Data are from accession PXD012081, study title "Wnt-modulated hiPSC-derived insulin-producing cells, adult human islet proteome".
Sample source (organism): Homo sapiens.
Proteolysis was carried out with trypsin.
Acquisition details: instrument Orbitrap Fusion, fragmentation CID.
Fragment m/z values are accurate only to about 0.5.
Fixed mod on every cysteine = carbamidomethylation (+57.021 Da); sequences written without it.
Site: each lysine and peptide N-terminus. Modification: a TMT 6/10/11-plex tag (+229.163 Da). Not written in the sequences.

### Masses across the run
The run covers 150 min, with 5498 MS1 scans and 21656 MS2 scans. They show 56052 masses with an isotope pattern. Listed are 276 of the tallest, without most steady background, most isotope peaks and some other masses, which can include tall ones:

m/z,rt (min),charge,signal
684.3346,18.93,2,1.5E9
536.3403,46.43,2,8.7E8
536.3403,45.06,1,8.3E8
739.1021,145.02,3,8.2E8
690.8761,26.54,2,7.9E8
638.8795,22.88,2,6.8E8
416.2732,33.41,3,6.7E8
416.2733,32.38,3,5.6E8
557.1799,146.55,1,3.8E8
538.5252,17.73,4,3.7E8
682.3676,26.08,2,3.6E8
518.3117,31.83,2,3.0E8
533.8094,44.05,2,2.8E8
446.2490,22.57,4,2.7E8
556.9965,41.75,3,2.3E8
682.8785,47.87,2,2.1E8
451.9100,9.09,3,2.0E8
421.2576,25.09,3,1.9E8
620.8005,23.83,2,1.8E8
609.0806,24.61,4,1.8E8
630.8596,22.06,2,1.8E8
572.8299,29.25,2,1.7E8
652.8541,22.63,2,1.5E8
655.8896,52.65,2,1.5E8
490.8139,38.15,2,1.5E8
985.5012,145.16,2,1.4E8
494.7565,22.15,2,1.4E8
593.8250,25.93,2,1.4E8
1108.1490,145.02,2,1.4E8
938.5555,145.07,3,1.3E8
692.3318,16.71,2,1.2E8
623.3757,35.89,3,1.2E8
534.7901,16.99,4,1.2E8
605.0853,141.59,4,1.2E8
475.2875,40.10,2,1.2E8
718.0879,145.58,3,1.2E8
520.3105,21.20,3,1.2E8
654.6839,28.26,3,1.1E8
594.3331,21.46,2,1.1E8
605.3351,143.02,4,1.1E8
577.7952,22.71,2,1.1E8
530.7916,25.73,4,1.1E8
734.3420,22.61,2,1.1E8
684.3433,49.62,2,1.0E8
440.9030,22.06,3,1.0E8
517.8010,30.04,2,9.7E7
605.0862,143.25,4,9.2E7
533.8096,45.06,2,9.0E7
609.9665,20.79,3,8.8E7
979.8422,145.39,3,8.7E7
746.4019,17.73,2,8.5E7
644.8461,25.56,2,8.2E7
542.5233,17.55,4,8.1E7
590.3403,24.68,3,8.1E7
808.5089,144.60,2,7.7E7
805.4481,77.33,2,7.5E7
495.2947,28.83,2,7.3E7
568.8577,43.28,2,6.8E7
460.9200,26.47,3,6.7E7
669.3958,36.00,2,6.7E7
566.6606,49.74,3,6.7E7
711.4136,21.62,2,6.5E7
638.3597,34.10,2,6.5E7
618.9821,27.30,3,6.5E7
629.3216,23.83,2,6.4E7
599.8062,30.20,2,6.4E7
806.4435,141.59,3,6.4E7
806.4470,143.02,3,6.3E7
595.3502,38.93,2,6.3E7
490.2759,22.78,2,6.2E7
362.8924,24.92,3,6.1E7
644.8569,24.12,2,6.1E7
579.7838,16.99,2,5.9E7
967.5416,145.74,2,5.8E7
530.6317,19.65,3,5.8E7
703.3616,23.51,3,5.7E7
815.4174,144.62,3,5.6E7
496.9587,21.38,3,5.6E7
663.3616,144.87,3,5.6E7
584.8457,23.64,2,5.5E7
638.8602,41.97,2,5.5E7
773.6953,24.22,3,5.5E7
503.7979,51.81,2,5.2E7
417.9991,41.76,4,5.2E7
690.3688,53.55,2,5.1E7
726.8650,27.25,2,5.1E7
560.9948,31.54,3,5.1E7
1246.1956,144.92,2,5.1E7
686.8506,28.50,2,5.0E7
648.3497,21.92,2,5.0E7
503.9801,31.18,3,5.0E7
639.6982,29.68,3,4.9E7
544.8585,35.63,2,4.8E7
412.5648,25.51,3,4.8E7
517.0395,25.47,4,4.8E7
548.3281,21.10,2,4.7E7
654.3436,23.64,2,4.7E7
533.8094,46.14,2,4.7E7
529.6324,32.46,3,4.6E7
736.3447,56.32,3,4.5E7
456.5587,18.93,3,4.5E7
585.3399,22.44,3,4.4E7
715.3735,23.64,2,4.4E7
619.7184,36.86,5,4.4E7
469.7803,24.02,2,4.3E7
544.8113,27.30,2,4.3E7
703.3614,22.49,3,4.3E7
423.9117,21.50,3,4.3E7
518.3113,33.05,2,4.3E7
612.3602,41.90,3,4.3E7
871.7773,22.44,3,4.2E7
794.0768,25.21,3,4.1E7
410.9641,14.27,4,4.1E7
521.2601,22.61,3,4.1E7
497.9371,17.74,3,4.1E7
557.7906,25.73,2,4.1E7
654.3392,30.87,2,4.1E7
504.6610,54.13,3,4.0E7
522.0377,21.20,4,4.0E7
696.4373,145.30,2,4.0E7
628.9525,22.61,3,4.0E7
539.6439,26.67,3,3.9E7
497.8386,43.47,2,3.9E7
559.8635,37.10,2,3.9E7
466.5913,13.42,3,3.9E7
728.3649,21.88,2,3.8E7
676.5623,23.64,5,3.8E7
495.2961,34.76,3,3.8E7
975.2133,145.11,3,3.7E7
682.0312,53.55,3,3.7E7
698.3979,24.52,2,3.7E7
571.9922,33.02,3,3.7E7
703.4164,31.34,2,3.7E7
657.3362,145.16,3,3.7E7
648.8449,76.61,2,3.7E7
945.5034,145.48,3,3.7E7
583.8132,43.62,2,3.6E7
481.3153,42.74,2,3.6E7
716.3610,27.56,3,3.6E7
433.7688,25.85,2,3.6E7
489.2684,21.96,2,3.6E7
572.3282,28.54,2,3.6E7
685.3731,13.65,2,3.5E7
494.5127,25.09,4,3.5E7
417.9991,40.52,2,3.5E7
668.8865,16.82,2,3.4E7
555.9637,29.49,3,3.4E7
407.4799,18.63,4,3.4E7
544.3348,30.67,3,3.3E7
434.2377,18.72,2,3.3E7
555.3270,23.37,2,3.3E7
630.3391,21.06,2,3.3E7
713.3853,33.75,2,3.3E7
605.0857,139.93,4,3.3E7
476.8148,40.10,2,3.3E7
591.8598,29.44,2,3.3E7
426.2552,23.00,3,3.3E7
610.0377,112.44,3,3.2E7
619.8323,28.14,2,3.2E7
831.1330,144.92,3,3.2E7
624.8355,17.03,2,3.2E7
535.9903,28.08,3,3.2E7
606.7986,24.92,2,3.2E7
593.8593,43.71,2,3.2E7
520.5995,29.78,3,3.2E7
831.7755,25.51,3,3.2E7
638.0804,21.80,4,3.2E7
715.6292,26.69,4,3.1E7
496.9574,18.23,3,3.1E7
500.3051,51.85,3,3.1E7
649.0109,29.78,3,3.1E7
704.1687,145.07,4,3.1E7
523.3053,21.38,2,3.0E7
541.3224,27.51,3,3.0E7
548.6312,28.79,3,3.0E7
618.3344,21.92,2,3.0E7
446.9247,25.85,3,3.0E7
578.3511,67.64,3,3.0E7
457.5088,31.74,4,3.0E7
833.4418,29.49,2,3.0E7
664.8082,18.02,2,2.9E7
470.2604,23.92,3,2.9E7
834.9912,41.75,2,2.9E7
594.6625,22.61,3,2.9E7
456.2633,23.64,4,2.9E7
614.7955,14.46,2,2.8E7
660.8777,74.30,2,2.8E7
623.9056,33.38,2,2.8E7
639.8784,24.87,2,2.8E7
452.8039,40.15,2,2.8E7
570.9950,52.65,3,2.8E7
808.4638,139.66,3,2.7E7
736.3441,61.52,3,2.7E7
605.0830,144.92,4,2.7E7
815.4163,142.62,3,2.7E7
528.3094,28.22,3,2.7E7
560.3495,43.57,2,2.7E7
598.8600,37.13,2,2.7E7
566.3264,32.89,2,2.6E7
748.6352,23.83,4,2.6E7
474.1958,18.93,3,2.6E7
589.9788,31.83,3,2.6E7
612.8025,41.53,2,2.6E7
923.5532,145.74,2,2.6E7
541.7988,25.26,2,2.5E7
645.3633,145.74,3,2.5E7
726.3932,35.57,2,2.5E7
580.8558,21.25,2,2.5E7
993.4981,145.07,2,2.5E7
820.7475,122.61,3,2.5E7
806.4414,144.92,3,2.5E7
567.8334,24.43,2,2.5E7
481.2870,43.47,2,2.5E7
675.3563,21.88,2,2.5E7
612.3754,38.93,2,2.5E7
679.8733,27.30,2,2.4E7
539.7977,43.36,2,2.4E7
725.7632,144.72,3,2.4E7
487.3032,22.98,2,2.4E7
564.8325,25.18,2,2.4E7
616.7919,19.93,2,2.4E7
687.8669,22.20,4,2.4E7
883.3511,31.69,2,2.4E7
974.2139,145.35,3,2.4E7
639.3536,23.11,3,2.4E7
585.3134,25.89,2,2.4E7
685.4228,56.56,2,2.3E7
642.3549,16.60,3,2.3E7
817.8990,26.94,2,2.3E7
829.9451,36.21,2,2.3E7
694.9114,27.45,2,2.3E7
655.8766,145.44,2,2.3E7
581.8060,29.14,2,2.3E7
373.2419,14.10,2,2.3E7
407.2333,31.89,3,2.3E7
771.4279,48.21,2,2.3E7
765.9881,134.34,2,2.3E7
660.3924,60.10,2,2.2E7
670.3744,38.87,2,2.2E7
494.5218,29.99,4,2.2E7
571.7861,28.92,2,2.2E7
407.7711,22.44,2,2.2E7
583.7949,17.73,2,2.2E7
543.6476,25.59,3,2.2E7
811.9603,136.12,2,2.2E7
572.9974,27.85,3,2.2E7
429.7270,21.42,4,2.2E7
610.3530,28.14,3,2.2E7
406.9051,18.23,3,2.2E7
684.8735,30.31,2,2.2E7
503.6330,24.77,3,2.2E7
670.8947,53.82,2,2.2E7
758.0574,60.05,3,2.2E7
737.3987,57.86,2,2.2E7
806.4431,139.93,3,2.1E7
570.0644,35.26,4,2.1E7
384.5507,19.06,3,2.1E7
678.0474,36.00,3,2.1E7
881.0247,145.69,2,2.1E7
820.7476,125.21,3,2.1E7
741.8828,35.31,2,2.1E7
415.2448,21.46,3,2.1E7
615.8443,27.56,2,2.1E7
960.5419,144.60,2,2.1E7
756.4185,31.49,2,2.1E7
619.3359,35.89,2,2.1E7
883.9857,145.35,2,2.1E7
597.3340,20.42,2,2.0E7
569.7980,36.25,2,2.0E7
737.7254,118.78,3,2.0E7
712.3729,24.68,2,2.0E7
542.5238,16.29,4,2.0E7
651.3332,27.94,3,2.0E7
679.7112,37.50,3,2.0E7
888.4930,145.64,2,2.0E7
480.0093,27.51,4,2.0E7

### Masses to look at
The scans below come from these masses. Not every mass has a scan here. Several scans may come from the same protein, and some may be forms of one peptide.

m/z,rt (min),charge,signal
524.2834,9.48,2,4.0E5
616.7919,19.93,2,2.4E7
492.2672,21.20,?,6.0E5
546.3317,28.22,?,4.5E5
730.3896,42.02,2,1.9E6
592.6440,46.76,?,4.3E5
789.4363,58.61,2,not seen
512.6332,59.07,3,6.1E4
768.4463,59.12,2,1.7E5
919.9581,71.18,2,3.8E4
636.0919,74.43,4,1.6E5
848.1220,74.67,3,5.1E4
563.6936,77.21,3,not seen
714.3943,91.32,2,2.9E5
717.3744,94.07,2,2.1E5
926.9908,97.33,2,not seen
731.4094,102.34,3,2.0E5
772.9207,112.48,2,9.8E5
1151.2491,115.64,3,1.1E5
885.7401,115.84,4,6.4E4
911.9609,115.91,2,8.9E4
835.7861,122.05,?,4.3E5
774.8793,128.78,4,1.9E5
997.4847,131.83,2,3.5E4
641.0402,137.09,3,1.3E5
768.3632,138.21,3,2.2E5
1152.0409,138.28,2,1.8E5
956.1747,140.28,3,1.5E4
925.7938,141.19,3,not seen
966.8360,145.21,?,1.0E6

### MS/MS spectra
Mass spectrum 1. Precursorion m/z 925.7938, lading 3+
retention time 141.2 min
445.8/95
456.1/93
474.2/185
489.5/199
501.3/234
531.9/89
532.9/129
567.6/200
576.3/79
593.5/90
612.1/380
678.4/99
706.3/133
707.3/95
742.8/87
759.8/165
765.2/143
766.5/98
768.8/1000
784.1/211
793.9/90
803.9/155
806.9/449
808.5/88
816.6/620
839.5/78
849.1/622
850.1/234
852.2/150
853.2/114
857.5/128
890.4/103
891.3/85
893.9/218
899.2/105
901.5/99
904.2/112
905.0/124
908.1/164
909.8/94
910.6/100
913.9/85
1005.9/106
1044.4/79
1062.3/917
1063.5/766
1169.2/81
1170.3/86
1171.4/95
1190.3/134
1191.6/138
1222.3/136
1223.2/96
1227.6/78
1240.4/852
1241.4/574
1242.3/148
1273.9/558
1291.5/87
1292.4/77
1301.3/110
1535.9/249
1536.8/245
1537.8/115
Marked peaks:
y6 765.2
y7 +S 852.2
y9 +PL 1062.3
y10 +Q 1190.3
y11 +T 1291.5
y13²⁺ +PF 768.8
y14²⁺ +A 803.9
b4 706.3
b6 +TT 908.1
b9 +SSS 1169.2
b10 +A 1240.4
b12²⁺ +PF 742.8
b14²⁺ +TQ 857.5
b17²⁺ +PLS 1005.9
b20²⁺ +SNE 1171.4
b21²⁺ +I 1227.6
b22²⁺ +F 1301.3
y9-H2O 1044.4
b10-H2O 1222.3
b10-H2O isotope 1223.2
b10 isotope 1241.4
y11 isotope 1292.4
Suggested sequence: M[+15.9949]SEITTSSSAPFTQPLSSNEIFR
P(correct): 99%

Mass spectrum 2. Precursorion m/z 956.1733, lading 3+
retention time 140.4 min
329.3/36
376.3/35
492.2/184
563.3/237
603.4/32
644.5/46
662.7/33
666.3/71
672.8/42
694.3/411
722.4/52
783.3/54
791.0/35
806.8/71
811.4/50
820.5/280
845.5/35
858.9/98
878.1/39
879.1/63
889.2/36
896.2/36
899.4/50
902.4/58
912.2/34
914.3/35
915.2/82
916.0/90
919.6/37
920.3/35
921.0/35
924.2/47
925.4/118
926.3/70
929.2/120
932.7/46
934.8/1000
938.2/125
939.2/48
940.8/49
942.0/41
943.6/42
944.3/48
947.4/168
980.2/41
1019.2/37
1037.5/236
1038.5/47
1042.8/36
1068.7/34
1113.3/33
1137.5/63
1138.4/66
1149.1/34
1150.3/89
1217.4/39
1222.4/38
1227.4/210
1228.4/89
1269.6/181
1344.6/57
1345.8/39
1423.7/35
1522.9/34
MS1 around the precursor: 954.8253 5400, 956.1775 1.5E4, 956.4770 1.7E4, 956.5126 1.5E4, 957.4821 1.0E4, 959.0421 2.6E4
Marked peaks:
y6 879.1
y7 +T 980.2
y8 +G 1037.5
y9 +L 1150.3
y11 +GH 1344.6
y11²⁺ 672.8
y12²⁺ +V 722.4
y14²⁺ +PV 820.5
y22²⁺ 1269.6
b5 783.3
b6 +L 896.2
b7²⁺ +S 492.2
b9 +ED 1227.4
b11 +PV 1423.7
b14²⁺ +VGH 858.9
b15²⁺ +L 915.2
b21²⁺ 1217.4
y8-H2O 1019.2
b16-H2O²⁺ 934.8
y8 isotope 1038.5
b9 isotope 1228.4
y11 isotope 1345.8
Suggested sequence: VPLEDLSEDPVVGHLGTSTEEGK
P(correct): 99%

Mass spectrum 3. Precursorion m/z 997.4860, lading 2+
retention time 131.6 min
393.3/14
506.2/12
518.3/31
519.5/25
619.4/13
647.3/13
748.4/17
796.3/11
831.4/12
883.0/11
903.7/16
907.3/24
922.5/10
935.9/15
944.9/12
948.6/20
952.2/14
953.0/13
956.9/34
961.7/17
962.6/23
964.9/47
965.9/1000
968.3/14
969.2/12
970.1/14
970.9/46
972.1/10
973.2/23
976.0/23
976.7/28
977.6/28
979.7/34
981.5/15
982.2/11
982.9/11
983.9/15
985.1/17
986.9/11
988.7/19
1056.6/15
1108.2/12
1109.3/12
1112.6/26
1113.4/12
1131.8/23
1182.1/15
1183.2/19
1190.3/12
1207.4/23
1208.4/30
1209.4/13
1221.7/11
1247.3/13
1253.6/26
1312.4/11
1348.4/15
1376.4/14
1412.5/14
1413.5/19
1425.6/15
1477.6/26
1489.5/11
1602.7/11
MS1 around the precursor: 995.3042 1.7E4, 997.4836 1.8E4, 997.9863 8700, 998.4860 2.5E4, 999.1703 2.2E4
Marked peaks:
y4 518.3
Suggested sequence: YILEM[+15.9949]YCEEPFVR
P(correct): 90%

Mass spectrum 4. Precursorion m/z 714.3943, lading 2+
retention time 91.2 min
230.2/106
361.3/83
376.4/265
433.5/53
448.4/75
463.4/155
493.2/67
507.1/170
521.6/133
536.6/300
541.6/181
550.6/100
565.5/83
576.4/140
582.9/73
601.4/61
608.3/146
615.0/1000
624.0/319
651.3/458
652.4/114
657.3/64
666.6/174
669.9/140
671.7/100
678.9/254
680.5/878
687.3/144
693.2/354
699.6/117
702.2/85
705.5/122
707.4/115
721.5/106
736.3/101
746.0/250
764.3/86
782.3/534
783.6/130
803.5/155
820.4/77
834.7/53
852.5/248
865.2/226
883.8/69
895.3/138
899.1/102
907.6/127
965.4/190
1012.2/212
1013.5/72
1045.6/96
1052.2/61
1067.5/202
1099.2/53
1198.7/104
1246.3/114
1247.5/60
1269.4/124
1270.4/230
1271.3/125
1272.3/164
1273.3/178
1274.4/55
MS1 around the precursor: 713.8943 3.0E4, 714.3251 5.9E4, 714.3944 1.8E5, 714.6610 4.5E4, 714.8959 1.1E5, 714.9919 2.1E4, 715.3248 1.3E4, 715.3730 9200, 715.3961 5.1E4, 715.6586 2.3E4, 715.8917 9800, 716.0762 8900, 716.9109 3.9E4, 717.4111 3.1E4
Marked peaks:
y1 +K 376.4
y2 +S 463.4
y3 +L 576.4
y4 +M 707.4
y5 +L 820.4
y6 +S 907.6
b1 +M 361.3
b3 +CS 608.3
b4 +L 721.5
b5 +M 852.5
b6 +L 965.4
a2 493.2
prec-H2O²⁺ 705.5
Suggested sequence: MCSLMLSK
P(correct): 99%

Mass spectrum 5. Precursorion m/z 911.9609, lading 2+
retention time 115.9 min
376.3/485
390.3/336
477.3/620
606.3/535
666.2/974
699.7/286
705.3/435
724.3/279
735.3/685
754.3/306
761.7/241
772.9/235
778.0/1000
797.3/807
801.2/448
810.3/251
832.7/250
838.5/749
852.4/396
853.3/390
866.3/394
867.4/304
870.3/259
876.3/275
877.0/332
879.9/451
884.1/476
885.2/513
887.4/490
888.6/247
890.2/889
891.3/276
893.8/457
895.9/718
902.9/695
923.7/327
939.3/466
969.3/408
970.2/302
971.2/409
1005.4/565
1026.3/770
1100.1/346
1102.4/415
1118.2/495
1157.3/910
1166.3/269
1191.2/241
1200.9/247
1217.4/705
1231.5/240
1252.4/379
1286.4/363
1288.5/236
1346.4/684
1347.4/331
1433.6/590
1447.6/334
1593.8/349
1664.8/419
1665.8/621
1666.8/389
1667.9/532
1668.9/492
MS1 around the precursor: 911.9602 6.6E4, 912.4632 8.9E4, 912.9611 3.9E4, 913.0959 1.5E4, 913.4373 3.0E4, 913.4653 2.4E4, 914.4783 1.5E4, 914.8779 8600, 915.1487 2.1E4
Marked peaks:
y1 +K 376.3
y2 +T 477.3
y3 +E 606.3
y4 +V 705.3
y5 +F 852.4
y6 +S 939.3
y7 +S 1026.3
y8 +M 1157.3
y9 +E 1286.4
y10 +F 1433.6
b1 +C 390.3
b3 +FE 666.2
b4 +M 797.3
b5 +S 884.1
b6 +S 971.2
b7 +F 1118.2
b8 +V 1217.4
b9 +E 1346.4
b10 +T 1447.6
prec-H2O²⁺ 902.9
b9 isotope 1347.4
Suggested sequence: CFEMSSFVETK
P(correct): 99%

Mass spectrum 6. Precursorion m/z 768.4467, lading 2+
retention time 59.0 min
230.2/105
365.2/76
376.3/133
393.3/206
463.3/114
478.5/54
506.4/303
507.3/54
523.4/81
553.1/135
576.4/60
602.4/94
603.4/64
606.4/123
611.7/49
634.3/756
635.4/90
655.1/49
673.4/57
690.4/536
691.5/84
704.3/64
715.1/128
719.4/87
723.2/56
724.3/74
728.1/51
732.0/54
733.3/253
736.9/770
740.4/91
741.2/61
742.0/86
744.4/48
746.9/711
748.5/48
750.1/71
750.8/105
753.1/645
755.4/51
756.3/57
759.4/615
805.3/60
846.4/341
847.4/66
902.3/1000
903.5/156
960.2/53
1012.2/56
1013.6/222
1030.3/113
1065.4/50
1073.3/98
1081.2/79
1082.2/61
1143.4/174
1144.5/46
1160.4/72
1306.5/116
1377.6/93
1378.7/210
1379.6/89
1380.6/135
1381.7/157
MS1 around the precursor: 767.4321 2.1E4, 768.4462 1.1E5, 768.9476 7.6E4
Marked peaks:
y1 +K 376.3
y2 +S 463.3
y3 +L 576.4
y4 +N 690.4
y5 +D 805.3
y6 +P 902.3
b1 +Y 393.3
b2 +L 506.4
b3 +Q 634.3
b5 +PD 846.4
y4-NH3 673.4
y7-NH3 1013.6
a1 365.2
a2 478.5
a3 606.4
prec-H2O²⁺ 759.4
b2 isotope 507.3
b3 isotope 635.4
y4 isotope 691.5
b5 isotope 847.4
y6 isotope 903.5
Suggested sequence: YLQPDNLSK
P(correct): 99%

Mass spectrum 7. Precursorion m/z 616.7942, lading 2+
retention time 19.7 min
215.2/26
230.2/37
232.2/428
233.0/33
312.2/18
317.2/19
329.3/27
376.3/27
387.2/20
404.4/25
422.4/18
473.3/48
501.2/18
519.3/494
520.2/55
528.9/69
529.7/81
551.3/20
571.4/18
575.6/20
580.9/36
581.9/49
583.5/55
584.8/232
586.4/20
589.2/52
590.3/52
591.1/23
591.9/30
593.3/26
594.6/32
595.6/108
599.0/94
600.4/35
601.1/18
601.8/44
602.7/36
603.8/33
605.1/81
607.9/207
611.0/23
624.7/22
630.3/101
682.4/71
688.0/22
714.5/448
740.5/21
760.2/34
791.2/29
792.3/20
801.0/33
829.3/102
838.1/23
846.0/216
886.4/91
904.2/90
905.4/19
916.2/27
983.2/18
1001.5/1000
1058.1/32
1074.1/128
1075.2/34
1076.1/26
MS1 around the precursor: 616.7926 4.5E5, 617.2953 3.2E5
Marked peaks:
y2 +GR 232.2
y5 +FGN[+0.9840] 551.3
y6 +Y 714.5
y8 +SD 916.2
b1 +S 317.2
b3 +SD 519.3
b4 +Y 682.4
b6 +FG 886.4
b7 +N[+0.9840] 1001.5
y2-NH3 215.2
b3-H2O 501.2
a2 376.3
y7 or b5 829.3
prec-H2O²⁺ 607.9
b3 isotope 520.2
Suggested sequence: SSDYFGN[+0.9840]GR
P(correct): 99%

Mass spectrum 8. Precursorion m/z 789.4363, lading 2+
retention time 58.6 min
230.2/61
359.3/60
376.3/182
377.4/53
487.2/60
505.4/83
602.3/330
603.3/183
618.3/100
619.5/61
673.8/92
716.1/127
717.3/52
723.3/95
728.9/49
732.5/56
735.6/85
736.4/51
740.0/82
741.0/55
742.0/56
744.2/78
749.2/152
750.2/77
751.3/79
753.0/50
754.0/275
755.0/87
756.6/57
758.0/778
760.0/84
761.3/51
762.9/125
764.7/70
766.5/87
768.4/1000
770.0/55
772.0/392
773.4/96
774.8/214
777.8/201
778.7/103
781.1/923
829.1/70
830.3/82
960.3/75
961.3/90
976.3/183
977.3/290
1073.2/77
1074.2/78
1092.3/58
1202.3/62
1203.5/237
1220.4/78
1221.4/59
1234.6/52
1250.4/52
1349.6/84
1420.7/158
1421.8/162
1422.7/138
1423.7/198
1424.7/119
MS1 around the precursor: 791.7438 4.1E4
Marked peaks:
y1 +K 376.3
y2 +E 505.4
y3 +L 618.3
y4 +M 749.2
y6 +NL 976.3
b3 +EQD 602.3
b4 +N 716.1
b5 +L 829.1
b6 +M 960.3
y1 isotope 377.4
b4 isotope 717.3
y4 isotope 750.2
Suggested sequence: EQDNLMLEK
P(correct): 99%

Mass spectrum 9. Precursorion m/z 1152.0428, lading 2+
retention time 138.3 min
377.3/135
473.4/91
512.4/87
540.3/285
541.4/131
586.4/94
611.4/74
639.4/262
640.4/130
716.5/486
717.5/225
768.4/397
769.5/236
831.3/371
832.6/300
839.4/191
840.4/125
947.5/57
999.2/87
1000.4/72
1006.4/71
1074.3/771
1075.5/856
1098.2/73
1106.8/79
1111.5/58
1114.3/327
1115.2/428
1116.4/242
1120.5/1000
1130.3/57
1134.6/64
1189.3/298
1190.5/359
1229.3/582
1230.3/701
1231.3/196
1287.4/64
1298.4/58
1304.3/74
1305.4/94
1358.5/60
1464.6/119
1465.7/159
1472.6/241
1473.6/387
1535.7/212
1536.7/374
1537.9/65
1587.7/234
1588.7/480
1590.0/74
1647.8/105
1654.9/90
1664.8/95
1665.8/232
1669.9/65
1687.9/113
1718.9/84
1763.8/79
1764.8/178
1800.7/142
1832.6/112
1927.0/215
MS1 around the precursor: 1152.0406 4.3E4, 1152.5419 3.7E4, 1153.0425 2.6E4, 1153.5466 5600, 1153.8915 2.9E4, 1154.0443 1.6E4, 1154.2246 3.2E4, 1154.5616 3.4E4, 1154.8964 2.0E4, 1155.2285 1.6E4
Marked peaks:
y6 716.5
y7 +D 831.3
y10 +GAD 1074.3
y11 +D 1189.3
y13 +CD 1464.6
y14 +A 1535.7
y15 +E 1664.8
y15²⁺ 832.6
y16 +V 1763.8
y17 +Y 1927.0
b1 +F 377.3
b2 +Y 540.3
b3 +V 639.4
b4 +E 768.4
b5 +A 839.4
b6 +C 999.2
b7 +D 1114.3
b8 +D 1229.3
b11 +GAD 1472.6
b12 +D 1587.7
y11-H2O²⁺ 586.4
y12-NH3 1287.4
y15-NH3 1647.8
a2 512.4
a3 611.4
b2 isotope 541.4
b3 isotope 640.4
y6 isotope 717.5
b4 isotope 769.5
b5 isotope 840.4
Suggested sequence: FYVEACDDGADDVLTIDR
P(correct): 99%

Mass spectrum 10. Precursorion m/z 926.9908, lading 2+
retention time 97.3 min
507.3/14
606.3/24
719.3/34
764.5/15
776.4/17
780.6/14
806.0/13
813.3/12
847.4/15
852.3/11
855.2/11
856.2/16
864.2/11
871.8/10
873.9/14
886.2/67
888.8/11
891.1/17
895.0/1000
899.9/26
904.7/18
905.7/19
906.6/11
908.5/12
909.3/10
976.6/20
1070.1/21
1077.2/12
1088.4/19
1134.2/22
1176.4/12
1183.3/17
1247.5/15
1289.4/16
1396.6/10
Marked peaks:
y10 1134.2
b3 +YNV 606.3
b4 +L 719.3
Suggested sequence: YNVLGAETVLNQM[+15.9949]R
P(correct): 90%

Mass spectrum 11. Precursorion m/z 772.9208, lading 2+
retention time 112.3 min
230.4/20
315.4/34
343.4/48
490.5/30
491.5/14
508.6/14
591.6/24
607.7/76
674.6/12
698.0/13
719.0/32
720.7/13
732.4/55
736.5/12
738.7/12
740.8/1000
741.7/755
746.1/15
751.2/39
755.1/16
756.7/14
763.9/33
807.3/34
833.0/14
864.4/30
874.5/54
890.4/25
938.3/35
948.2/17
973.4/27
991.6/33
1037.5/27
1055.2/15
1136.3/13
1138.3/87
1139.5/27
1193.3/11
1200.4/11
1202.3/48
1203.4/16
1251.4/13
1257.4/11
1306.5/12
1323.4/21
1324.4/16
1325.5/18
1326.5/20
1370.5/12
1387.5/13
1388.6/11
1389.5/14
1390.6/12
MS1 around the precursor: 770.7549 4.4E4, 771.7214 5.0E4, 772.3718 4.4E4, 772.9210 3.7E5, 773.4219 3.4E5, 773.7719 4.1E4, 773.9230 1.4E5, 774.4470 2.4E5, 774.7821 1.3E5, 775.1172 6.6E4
Marked peaks:
b1 +I 343.4
b2 +F 490.5
b3 +T 591.6
b6 +M[+15.9949]AE 938.3
a1 315.4
prec-H2O²⁺ 763.9
Suggested sequence: IFTM[+15.9949]AEVYGIR
P(correct): 90%

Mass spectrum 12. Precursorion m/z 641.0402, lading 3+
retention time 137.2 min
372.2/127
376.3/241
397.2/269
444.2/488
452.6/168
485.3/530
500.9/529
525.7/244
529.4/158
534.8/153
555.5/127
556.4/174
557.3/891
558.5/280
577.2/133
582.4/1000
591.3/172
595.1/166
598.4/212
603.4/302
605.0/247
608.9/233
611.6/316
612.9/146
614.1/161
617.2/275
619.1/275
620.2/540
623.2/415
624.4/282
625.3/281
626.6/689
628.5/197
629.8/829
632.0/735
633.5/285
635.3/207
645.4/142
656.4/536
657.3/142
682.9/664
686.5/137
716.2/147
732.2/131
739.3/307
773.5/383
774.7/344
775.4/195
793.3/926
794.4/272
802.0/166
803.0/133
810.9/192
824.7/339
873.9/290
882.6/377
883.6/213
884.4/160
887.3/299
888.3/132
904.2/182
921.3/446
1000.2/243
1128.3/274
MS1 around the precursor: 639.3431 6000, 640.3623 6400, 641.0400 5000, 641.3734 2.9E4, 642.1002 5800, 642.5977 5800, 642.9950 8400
Marked peaks:
y4 444.2
y5 +L 557.3
y6 +V 656.4
y7 +H 793.3
y7²⁺ 397.2
y8 +Q 921.3
y14²⁺ 810.9
b2 +AA 372.2
b3 +I 485.3
b4 +C 645.4
b5 +Q 773.5
b6 +N 887.3
b7²⁺ +L 500.9
b9²⁺ +QH 633.5
b10²⁺ +V 682.9
b11²⁺ +L 739.3
b13²⁺ +AV 824.7
b14²⁺ +V 873.9
b9-H2O²⁺ 624.4
prec-H2O³⁺ 635.3
y5 isotope 558.5
y6 isotope 657.3
y7 isotope 794.4
b6 isotope 888.3
Suggested sequence: AAICQNLQHVLAVVR
P(correct): 99%

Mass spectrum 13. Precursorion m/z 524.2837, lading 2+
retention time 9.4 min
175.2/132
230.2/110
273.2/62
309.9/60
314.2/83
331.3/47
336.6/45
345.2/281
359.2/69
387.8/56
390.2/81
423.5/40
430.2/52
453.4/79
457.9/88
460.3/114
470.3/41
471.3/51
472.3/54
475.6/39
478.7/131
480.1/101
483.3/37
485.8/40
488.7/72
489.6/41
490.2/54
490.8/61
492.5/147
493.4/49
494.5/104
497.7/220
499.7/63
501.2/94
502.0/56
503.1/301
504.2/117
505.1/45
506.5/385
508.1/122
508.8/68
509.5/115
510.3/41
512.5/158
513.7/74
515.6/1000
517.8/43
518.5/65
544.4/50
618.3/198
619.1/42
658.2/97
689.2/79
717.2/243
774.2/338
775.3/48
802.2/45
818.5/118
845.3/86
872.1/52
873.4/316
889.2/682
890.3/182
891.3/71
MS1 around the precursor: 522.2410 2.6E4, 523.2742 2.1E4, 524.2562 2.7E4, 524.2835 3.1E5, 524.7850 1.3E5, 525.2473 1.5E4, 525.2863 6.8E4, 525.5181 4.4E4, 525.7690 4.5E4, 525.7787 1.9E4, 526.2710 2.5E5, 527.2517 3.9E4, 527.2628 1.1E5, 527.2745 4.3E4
Marked peaks:
y1 +R 175.2
y3 +GV 331.3
y4 +V 430.2
y5 +N 544.4
y6 +N 658.2
b1 +C 390.2
b3 +NN 618.3
b4 +V 717.2
b5 +G 774.2
b6 +V 873.4
y3-NH3 314.2
prec-H2O²⁺ 515.6
b3 isotope 619.1
b5 isotope 775.3
Suggested sequence: CNNVGVR
P(correct): 85%
Next best: anything else, 15%

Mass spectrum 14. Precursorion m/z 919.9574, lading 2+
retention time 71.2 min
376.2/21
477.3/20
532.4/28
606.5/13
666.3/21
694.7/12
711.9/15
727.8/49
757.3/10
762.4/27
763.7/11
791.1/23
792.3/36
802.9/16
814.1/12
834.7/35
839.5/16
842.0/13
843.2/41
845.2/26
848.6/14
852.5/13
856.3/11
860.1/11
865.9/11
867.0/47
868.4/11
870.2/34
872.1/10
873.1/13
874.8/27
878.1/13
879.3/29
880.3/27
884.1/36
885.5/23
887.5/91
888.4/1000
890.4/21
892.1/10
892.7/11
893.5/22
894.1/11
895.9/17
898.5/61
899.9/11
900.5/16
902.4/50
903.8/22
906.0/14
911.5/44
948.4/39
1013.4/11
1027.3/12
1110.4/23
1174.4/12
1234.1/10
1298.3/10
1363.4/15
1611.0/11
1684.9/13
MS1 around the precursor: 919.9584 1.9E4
Marked peaks:
y1 +K 376.2
b3 +CFE 666.3
Suggested sequence: CFEM[+15.9949]SSFVETK
P(correct): 90%

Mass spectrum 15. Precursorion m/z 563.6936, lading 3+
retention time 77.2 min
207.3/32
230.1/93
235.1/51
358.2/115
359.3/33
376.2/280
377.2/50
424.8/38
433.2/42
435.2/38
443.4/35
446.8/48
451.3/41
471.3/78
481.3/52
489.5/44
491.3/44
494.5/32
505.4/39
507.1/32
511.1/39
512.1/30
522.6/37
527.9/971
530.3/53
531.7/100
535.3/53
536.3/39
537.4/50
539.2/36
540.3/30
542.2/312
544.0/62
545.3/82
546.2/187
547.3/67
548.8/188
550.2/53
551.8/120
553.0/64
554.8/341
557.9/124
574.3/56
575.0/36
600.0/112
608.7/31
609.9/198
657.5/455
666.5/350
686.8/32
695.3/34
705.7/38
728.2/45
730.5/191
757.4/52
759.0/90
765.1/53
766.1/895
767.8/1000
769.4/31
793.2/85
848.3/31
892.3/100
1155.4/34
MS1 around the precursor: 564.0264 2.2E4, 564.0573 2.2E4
Marked peaks:
y1 +K 376.2
y2 +D 491.3
y4²⁺ +IK 481.3
y5²⁺ +W 574.3
y6²⁺ +A 609.9
y7²⁺ +I 666.5
b1 +Q 358.2
b2 +I 471.3
b3 +A 542.2
b6²⁺ +WIK 600.0
b7²⁺ +D 657.5
prec-H2O³⁺ 557.9
y1 isotope 377.2
Suggested sequence: QIAWIKDK
P(correct): 99%

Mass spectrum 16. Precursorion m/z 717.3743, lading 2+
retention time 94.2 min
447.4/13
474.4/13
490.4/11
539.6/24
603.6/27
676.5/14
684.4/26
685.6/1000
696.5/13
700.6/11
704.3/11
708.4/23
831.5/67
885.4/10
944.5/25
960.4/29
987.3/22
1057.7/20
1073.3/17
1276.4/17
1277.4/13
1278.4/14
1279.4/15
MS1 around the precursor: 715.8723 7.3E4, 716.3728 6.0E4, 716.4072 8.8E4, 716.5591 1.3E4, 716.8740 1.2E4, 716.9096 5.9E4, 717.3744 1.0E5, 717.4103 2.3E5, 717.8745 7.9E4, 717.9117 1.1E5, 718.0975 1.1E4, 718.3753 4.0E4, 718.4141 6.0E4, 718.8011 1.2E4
Marked peaks:
y3 +LWR 474.4
b6 831.5
b7 +E 960.4
prec-H2O²⁺ 708.4
Suggested sequence: GCPSLSELWR
P(correct): 90%

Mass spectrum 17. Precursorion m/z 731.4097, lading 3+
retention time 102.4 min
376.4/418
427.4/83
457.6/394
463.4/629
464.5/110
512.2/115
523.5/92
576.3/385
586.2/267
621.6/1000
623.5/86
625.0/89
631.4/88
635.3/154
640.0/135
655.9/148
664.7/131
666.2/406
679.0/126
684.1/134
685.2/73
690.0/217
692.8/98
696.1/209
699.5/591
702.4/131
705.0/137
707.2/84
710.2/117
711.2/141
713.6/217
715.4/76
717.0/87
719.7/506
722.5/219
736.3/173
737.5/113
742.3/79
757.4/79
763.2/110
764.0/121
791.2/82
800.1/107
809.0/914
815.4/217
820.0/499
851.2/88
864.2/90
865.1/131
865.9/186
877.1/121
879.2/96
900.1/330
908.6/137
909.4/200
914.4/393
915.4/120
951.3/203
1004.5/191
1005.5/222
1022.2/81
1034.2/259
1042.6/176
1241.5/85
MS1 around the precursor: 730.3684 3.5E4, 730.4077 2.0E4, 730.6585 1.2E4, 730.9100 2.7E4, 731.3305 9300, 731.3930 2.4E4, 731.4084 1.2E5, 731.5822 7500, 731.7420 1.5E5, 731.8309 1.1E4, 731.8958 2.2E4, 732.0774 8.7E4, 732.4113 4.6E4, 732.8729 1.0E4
Marked peaks:
y1 +K 376.4
y2 +S 463.4
y3 +L 576.3
y4 +C 736.3
y5 +Q 864.2
y6 +S 951.3
y9²⁺ +QQA 640.0
b4 702.4
b5 +L 815.4
b6 +V 914.4
b6²⁺ 457.6
b7 +Q 1042.6
b8²⁺ +Q 586.2
b9 +A 1241.5
b9²⁺ 621.6
b10²⁺ +S 664.7
b12²⁺ +QC 809.0
b13²⁺ +L 865.9
b14²⁺ +S 909.4
b10-H2O²⁺ 655.9
b12-H2O²⁺ 800.1
b14-H2O²⁺ 900.1
y2 isotope 464.5
b6 isotope 915.4
Suggested sequence: SR[+0.9840]DLLVQQASQCLSK
P(correct): 90%

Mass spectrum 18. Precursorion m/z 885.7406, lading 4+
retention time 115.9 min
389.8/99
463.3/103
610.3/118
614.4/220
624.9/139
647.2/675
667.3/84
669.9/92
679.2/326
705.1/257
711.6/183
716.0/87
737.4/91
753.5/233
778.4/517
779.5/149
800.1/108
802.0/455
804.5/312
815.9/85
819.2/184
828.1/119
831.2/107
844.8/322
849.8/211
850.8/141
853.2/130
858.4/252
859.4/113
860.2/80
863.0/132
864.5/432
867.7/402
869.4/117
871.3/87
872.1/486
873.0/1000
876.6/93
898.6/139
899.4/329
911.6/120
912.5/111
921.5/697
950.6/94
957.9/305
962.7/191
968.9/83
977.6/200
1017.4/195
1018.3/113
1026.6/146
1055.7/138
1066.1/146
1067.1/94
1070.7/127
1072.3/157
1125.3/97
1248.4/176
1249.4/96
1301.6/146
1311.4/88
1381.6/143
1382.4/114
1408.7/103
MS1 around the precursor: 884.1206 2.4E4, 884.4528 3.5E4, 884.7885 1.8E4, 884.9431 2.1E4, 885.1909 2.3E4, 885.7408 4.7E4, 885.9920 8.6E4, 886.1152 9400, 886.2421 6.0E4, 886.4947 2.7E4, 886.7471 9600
Marked peaks:
y2 +SK 463.3
y3 +F 610.3
y5 +PA 778.4
y5²⁺ 389.8
y10 1408.7
y10²⁺ 705.1
y11²⁺ +P 753.5
y12²⁺ +P 802.0
y14²⁺ +PP 899.4
b6²⁺ 716.0
b8²⁺ +EA 815.9
b12³⁺ 679.2
b13³⁺ +P 711.6
b17²⁺ 1301.6
y17²⁺ or b22³⁺ 1055.7
y5 isotope 779.5
Suggested sequence: KQENKDEALPPPPPPEFCPAFSK
P(correct): 99%

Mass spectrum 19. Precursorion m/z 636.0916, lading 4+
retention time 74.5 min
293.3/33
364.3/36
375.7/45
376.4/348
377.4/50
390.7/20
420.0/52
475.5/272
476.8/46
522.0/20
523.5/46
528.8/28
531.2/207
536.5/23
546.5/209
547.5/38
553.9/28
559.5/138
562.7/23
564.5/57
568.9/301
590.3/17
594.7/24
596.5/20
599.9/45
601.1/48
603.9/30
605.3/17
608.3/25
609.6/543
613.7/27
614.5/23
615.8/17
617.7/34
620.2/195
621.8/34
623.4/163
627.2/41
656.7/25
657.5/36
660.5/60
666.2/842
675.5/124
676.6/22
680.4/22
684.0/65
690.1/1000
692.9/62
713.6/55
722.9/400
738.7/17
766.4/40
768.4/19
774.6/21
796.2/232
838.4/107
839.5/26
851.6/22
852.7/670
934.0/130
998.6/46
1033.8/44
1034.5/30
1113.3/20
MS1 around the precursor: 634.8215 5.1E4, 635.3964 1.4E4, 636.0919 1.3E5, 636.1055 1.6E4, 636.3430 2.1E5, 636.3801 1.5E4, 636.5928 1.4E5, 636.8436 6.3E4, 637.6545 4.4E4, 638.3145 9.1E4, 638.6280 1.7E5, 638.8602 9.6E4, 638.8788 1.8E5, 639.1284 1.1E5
Marked peaks:
y1 +K 376.4
y2 +V 475.5
y3 +A 546.5
y4 +E 675.5
y5 +Y 838.4
b13²⁺ 796.2
b13³⁺ 531.2
b14²⁺ +I 852.7
b14³⁺ 568.9
b15²⁺ +Y 934.0
b15³⁺ 623.4
b16²⁺ +E 998.6
b16³⁺ 666.2
b17³⁺ +A 690.1
b18³⁺ +V 722.9
y4-H2O 657.5
y1 isotope 377.4
y3 isotope 547.5
y4 isotope 676.6
y5 isotope 839.5
Suggested sequence: NLHDALSGHTSNNIYEAVK
P(correct): 99%

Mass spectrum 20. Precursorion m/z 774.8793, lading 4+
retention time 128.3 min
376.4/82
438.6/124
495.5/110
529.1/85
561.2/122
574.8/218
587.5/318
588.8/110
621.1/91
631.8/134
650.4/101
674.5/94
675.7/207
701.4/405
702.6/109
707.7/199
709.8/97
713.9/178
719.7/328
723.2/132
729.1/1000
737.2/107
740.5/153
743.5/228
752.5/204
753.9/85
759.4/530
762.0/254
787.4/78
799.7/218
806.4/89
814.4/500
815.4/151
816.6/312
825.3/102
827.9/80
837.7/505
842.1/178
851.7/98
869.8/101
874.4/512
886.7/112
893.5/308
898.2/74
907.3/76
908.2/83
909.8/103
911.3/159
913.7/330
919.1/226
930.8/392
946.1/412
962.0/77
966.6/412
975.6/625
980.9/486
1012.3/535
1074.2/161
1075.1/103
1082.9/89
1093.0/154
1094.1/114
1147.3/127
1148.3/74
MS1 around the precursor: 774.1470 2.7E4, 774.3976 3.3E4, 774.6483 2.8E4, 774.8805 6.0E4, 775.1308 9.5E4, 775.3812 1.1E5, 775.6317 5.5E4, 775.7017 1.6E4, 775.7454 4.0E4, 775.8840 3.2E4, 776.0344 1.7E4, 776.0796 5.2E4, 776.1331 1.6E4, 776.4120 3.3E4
Marked peaks:
y5 587.5
y6 +N 701.4
y7 +I 814.4
y8 +V 913.7
y12²⁺ 674.5
y14²⁺ +M[+15.9949]H 816.6
y16²⁺ +LD 930.8
y17²⁺ +Y 1012.3
b4 650.4
b14²⁺ 919.1
b15²⁺ +L 975.6
b17³⁺ +PH 729.1
b18³⁺ +V 762.0
b20³⁺ +IN 837.7
b23³⁺ +PVE 946.1
b7-H2O 893.5
b15-H2O²⁺ 966.6
y7 isotope 815.4
Suggested sequence: FDSASSSYYLDM[+15.9949]HSLPHVINPVESR
P(correct): 99%

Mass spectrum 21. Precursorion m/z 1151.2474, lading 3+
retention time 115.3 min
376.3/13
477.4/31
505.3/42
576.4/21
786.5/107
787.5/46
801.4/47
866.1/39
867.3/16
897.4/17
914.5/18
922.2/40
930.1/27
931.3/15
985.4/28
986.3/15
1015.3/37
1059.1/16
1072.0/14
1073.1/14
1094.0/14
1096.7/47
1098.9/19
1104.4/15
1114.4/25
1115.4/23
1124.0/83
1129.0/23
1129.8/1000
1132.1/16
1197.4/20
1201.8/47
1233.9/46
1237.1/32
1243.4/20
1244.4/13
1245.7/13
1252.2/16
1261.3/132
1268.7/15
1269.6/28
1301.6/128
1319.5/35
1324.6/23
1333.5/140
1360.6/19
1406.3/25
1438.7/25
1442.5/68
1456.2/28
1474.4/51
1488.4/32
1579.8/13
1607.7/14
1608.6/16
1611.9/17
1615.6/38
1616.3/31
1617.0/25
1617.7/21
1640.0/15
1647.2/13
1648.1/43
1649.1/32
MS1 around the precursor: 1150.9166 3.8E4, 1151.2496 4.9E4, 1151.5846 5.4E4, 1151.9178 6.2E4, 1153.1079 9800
Marked peaks:
y2 +TK 477.4
y3 +V 576.4
y5 +PI 786.5
y12²⁺ 922.2
y18²⁺ 1261.3
b2 +CD 505.3
b16²⁺ 1233.9
b18²⁺ +AQ 1333.5
y5 isotope 787.5
Suggested sequence: CDYM[+15.9949]DEVTYGELEKEEAQPIVTK via the M+1 peak
P(correct): 75%
Next best: CDYM[+15.9949]DEVTYGELEKEEAQ[+0.9840]PIVTK, 5%; anything else, 20%
The 1 Da shift has two readings: isotope or deamidation.

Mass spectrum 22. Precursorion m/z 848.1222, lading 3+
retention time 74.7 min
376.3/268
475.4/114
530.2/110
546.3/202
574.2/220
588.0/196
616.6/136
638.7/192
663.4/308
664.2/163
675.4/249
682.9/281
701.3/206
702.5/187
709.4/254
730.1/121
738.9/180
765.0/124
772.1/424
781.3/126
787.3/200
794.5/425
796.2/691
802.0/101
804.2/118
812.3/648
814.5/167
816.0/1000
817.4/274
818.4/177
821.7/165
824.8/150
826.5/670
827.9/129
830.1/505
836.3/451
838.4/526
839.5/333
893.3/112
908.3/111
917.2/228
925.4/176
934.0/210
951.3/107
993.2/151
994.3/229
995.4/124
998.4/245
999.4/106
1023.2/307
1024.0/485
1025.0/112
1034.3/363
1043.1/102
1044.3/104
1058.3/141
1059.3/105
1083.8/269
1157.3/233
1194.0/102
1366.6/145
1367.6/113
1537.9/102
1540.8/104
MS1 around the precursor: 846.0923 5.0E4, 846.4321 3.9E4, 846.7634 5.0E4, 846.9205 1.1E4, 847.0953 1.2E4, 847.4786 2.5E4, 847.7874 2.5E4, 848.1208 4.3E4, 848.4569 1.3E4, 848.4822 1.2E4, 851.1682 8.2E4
Marked peaks:
y1 +K 376.3
y2 +V 475.4
y3 +A 546.3
y4 +E 675.4
y5 +Y 838.4
y6 +I 951.3
y12²⁺ 781.3
y13²⁺ +S 824.8
y15²⁺ +AL 917.2
y17²⁺ +HD 1043.1
b4 709.4
b9²⁺ 588.0
b10²⁺ +T 638.7
b12²⁺ +SN 738.9
b13²⁺ +N 796.2
b15²⁺ +IY 934.0
b16²⁺ +E 998.4
b17²⁺ +A 1034.3
b18²⁺ +V 1083.8
y13-H2O²⁺ 816.0
b12-H2O²⁺ 730.1
y5 isotope 839.5
Suggested sequence: NLHDALSGHTSNNIYEAVK via the M+1 peak
P(correct): 99%

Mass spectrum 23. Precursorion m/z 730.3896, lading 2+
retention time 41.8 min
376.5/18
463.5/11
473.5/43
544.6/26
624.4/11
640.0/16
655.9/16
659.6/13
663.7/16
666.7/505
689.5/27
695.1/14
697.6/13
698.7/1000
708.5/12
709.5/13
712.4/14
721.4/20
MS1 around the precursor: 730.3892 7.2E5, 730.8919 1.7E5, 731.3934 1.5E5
Marked peaks:
prec-H2O²⁺ 721.4
Suggested sequence: M[+15.9949]CSLM[+15.9949]LSK
P(correct): 90%

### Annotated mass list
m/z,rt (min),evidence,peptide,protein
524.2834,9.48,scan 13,CNNVGVR,AMY2A (or a close relative)
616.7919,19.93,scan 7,SSDYFGN[+0.9840]GR,AMY2A (or a close relative)
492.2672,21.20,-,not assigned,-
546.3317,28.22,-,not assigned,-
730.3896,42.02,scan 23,M[+15.9949]CSLM[+15.9949]LSK,EIF4G2
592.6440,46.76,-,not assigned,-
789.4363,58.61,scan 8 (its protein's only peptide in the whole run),EQDNLMLEK,ZSWIM8 (rests on one peptide)
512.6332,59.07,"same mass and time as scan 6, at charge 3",YLQPDNLSK,MTTP
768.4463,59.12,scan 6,YLQPDNLSK,MTTP
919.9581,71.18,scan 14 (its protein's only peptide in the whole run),CFEM[+15.9949]SSFVETK,PLCB3 (rests on one peptide)
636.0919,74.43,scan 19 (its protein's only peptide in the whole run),NLHDALSGHTSNNIYEAVK,ELP3 (rests on one peptide)
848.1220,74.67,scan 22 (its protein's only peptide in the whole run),NLHDALSGHTSNNIYEAVK via the M+1 peak,ELP3 (rests on one peptide)
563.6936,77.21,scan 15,QIAWIKDK,PDS5B
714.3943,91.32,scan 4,MCSLMLSK,EIF4G2
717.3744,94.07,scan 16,GCPSLSELWR,MTTP
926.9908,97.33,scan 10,YNVLGAETVLNQM[+15.9949]R,HNRNPUL2
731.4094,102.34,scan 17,SR[+0.9840]DLLVQQASQCLSK,HNRNPUL2
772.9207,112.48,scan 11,IFTM[+15.9949]AEVYGIR,IPO9
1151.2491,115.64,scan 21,CDYM[+15.9949]DEVTYGELEKEEAQPIVTK via the M+1 peak (uncertain),"HNRNPUL2, if the peptide is right"
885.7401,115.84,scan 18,KQENKDEALPPPPPPEFCPAFSK,UBR1
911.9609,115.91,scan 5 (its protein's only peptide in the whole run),CFEMSSFVETK,PLCB3 (rests on one peptide)
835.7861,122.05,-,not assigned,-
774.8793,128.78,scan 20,FDSASSSYYLDM[+15.9949]HSLPHVINPVESR,PIGS
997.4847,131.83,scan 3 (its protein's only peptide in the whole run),YILEM[+15.9949]YCEEPFVR,PUS1 (rests on one peptide)
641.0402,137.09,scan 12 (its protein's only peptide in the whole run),AAICQNLQHVLAVVR,TONSL (rests on one peptide)
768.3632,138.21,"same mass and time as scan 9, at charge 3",FYVEACDDGADDVLTIDR,SACM1L
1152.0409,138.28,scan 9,FYVEACDDGADDVLTIDR,SACM1L
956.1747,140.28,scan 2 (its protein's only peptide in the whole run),VPLEDLSEDPVVGHLGTSTEEGK,METTL1 (rests on one peptide)
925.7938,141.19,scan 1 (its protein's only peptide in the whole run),M[+15.9949]SEITTSSSAPFTQPLSSNEIFR,POLR3C (rests on one peptide)
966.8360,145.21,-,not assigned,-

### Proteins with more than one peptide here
- Scans 6 and 16: 2 peptides of Microsomal triglyceride transfer protein large subunit (MTTP, P55157). These scans cover residues 300-309 and 314-322 of its 894 residues.
- Scans 7 and 13: 2 peptides of Pancreatic alpha-amylase (AMY2A, P04746). These scans cover residues 101-107 and 259-267 of its 511 residues. Each could also come from a close relative.
- Scans 10 and 17: 2 peptides of Heterogeneous nuclear ribonucleoprotein U-like protein 2 (HNRNPUL2, Q1KMD3). These scans cover residues 481-494 and 507-521 of its 747 residues. Scan 21 may belong here too.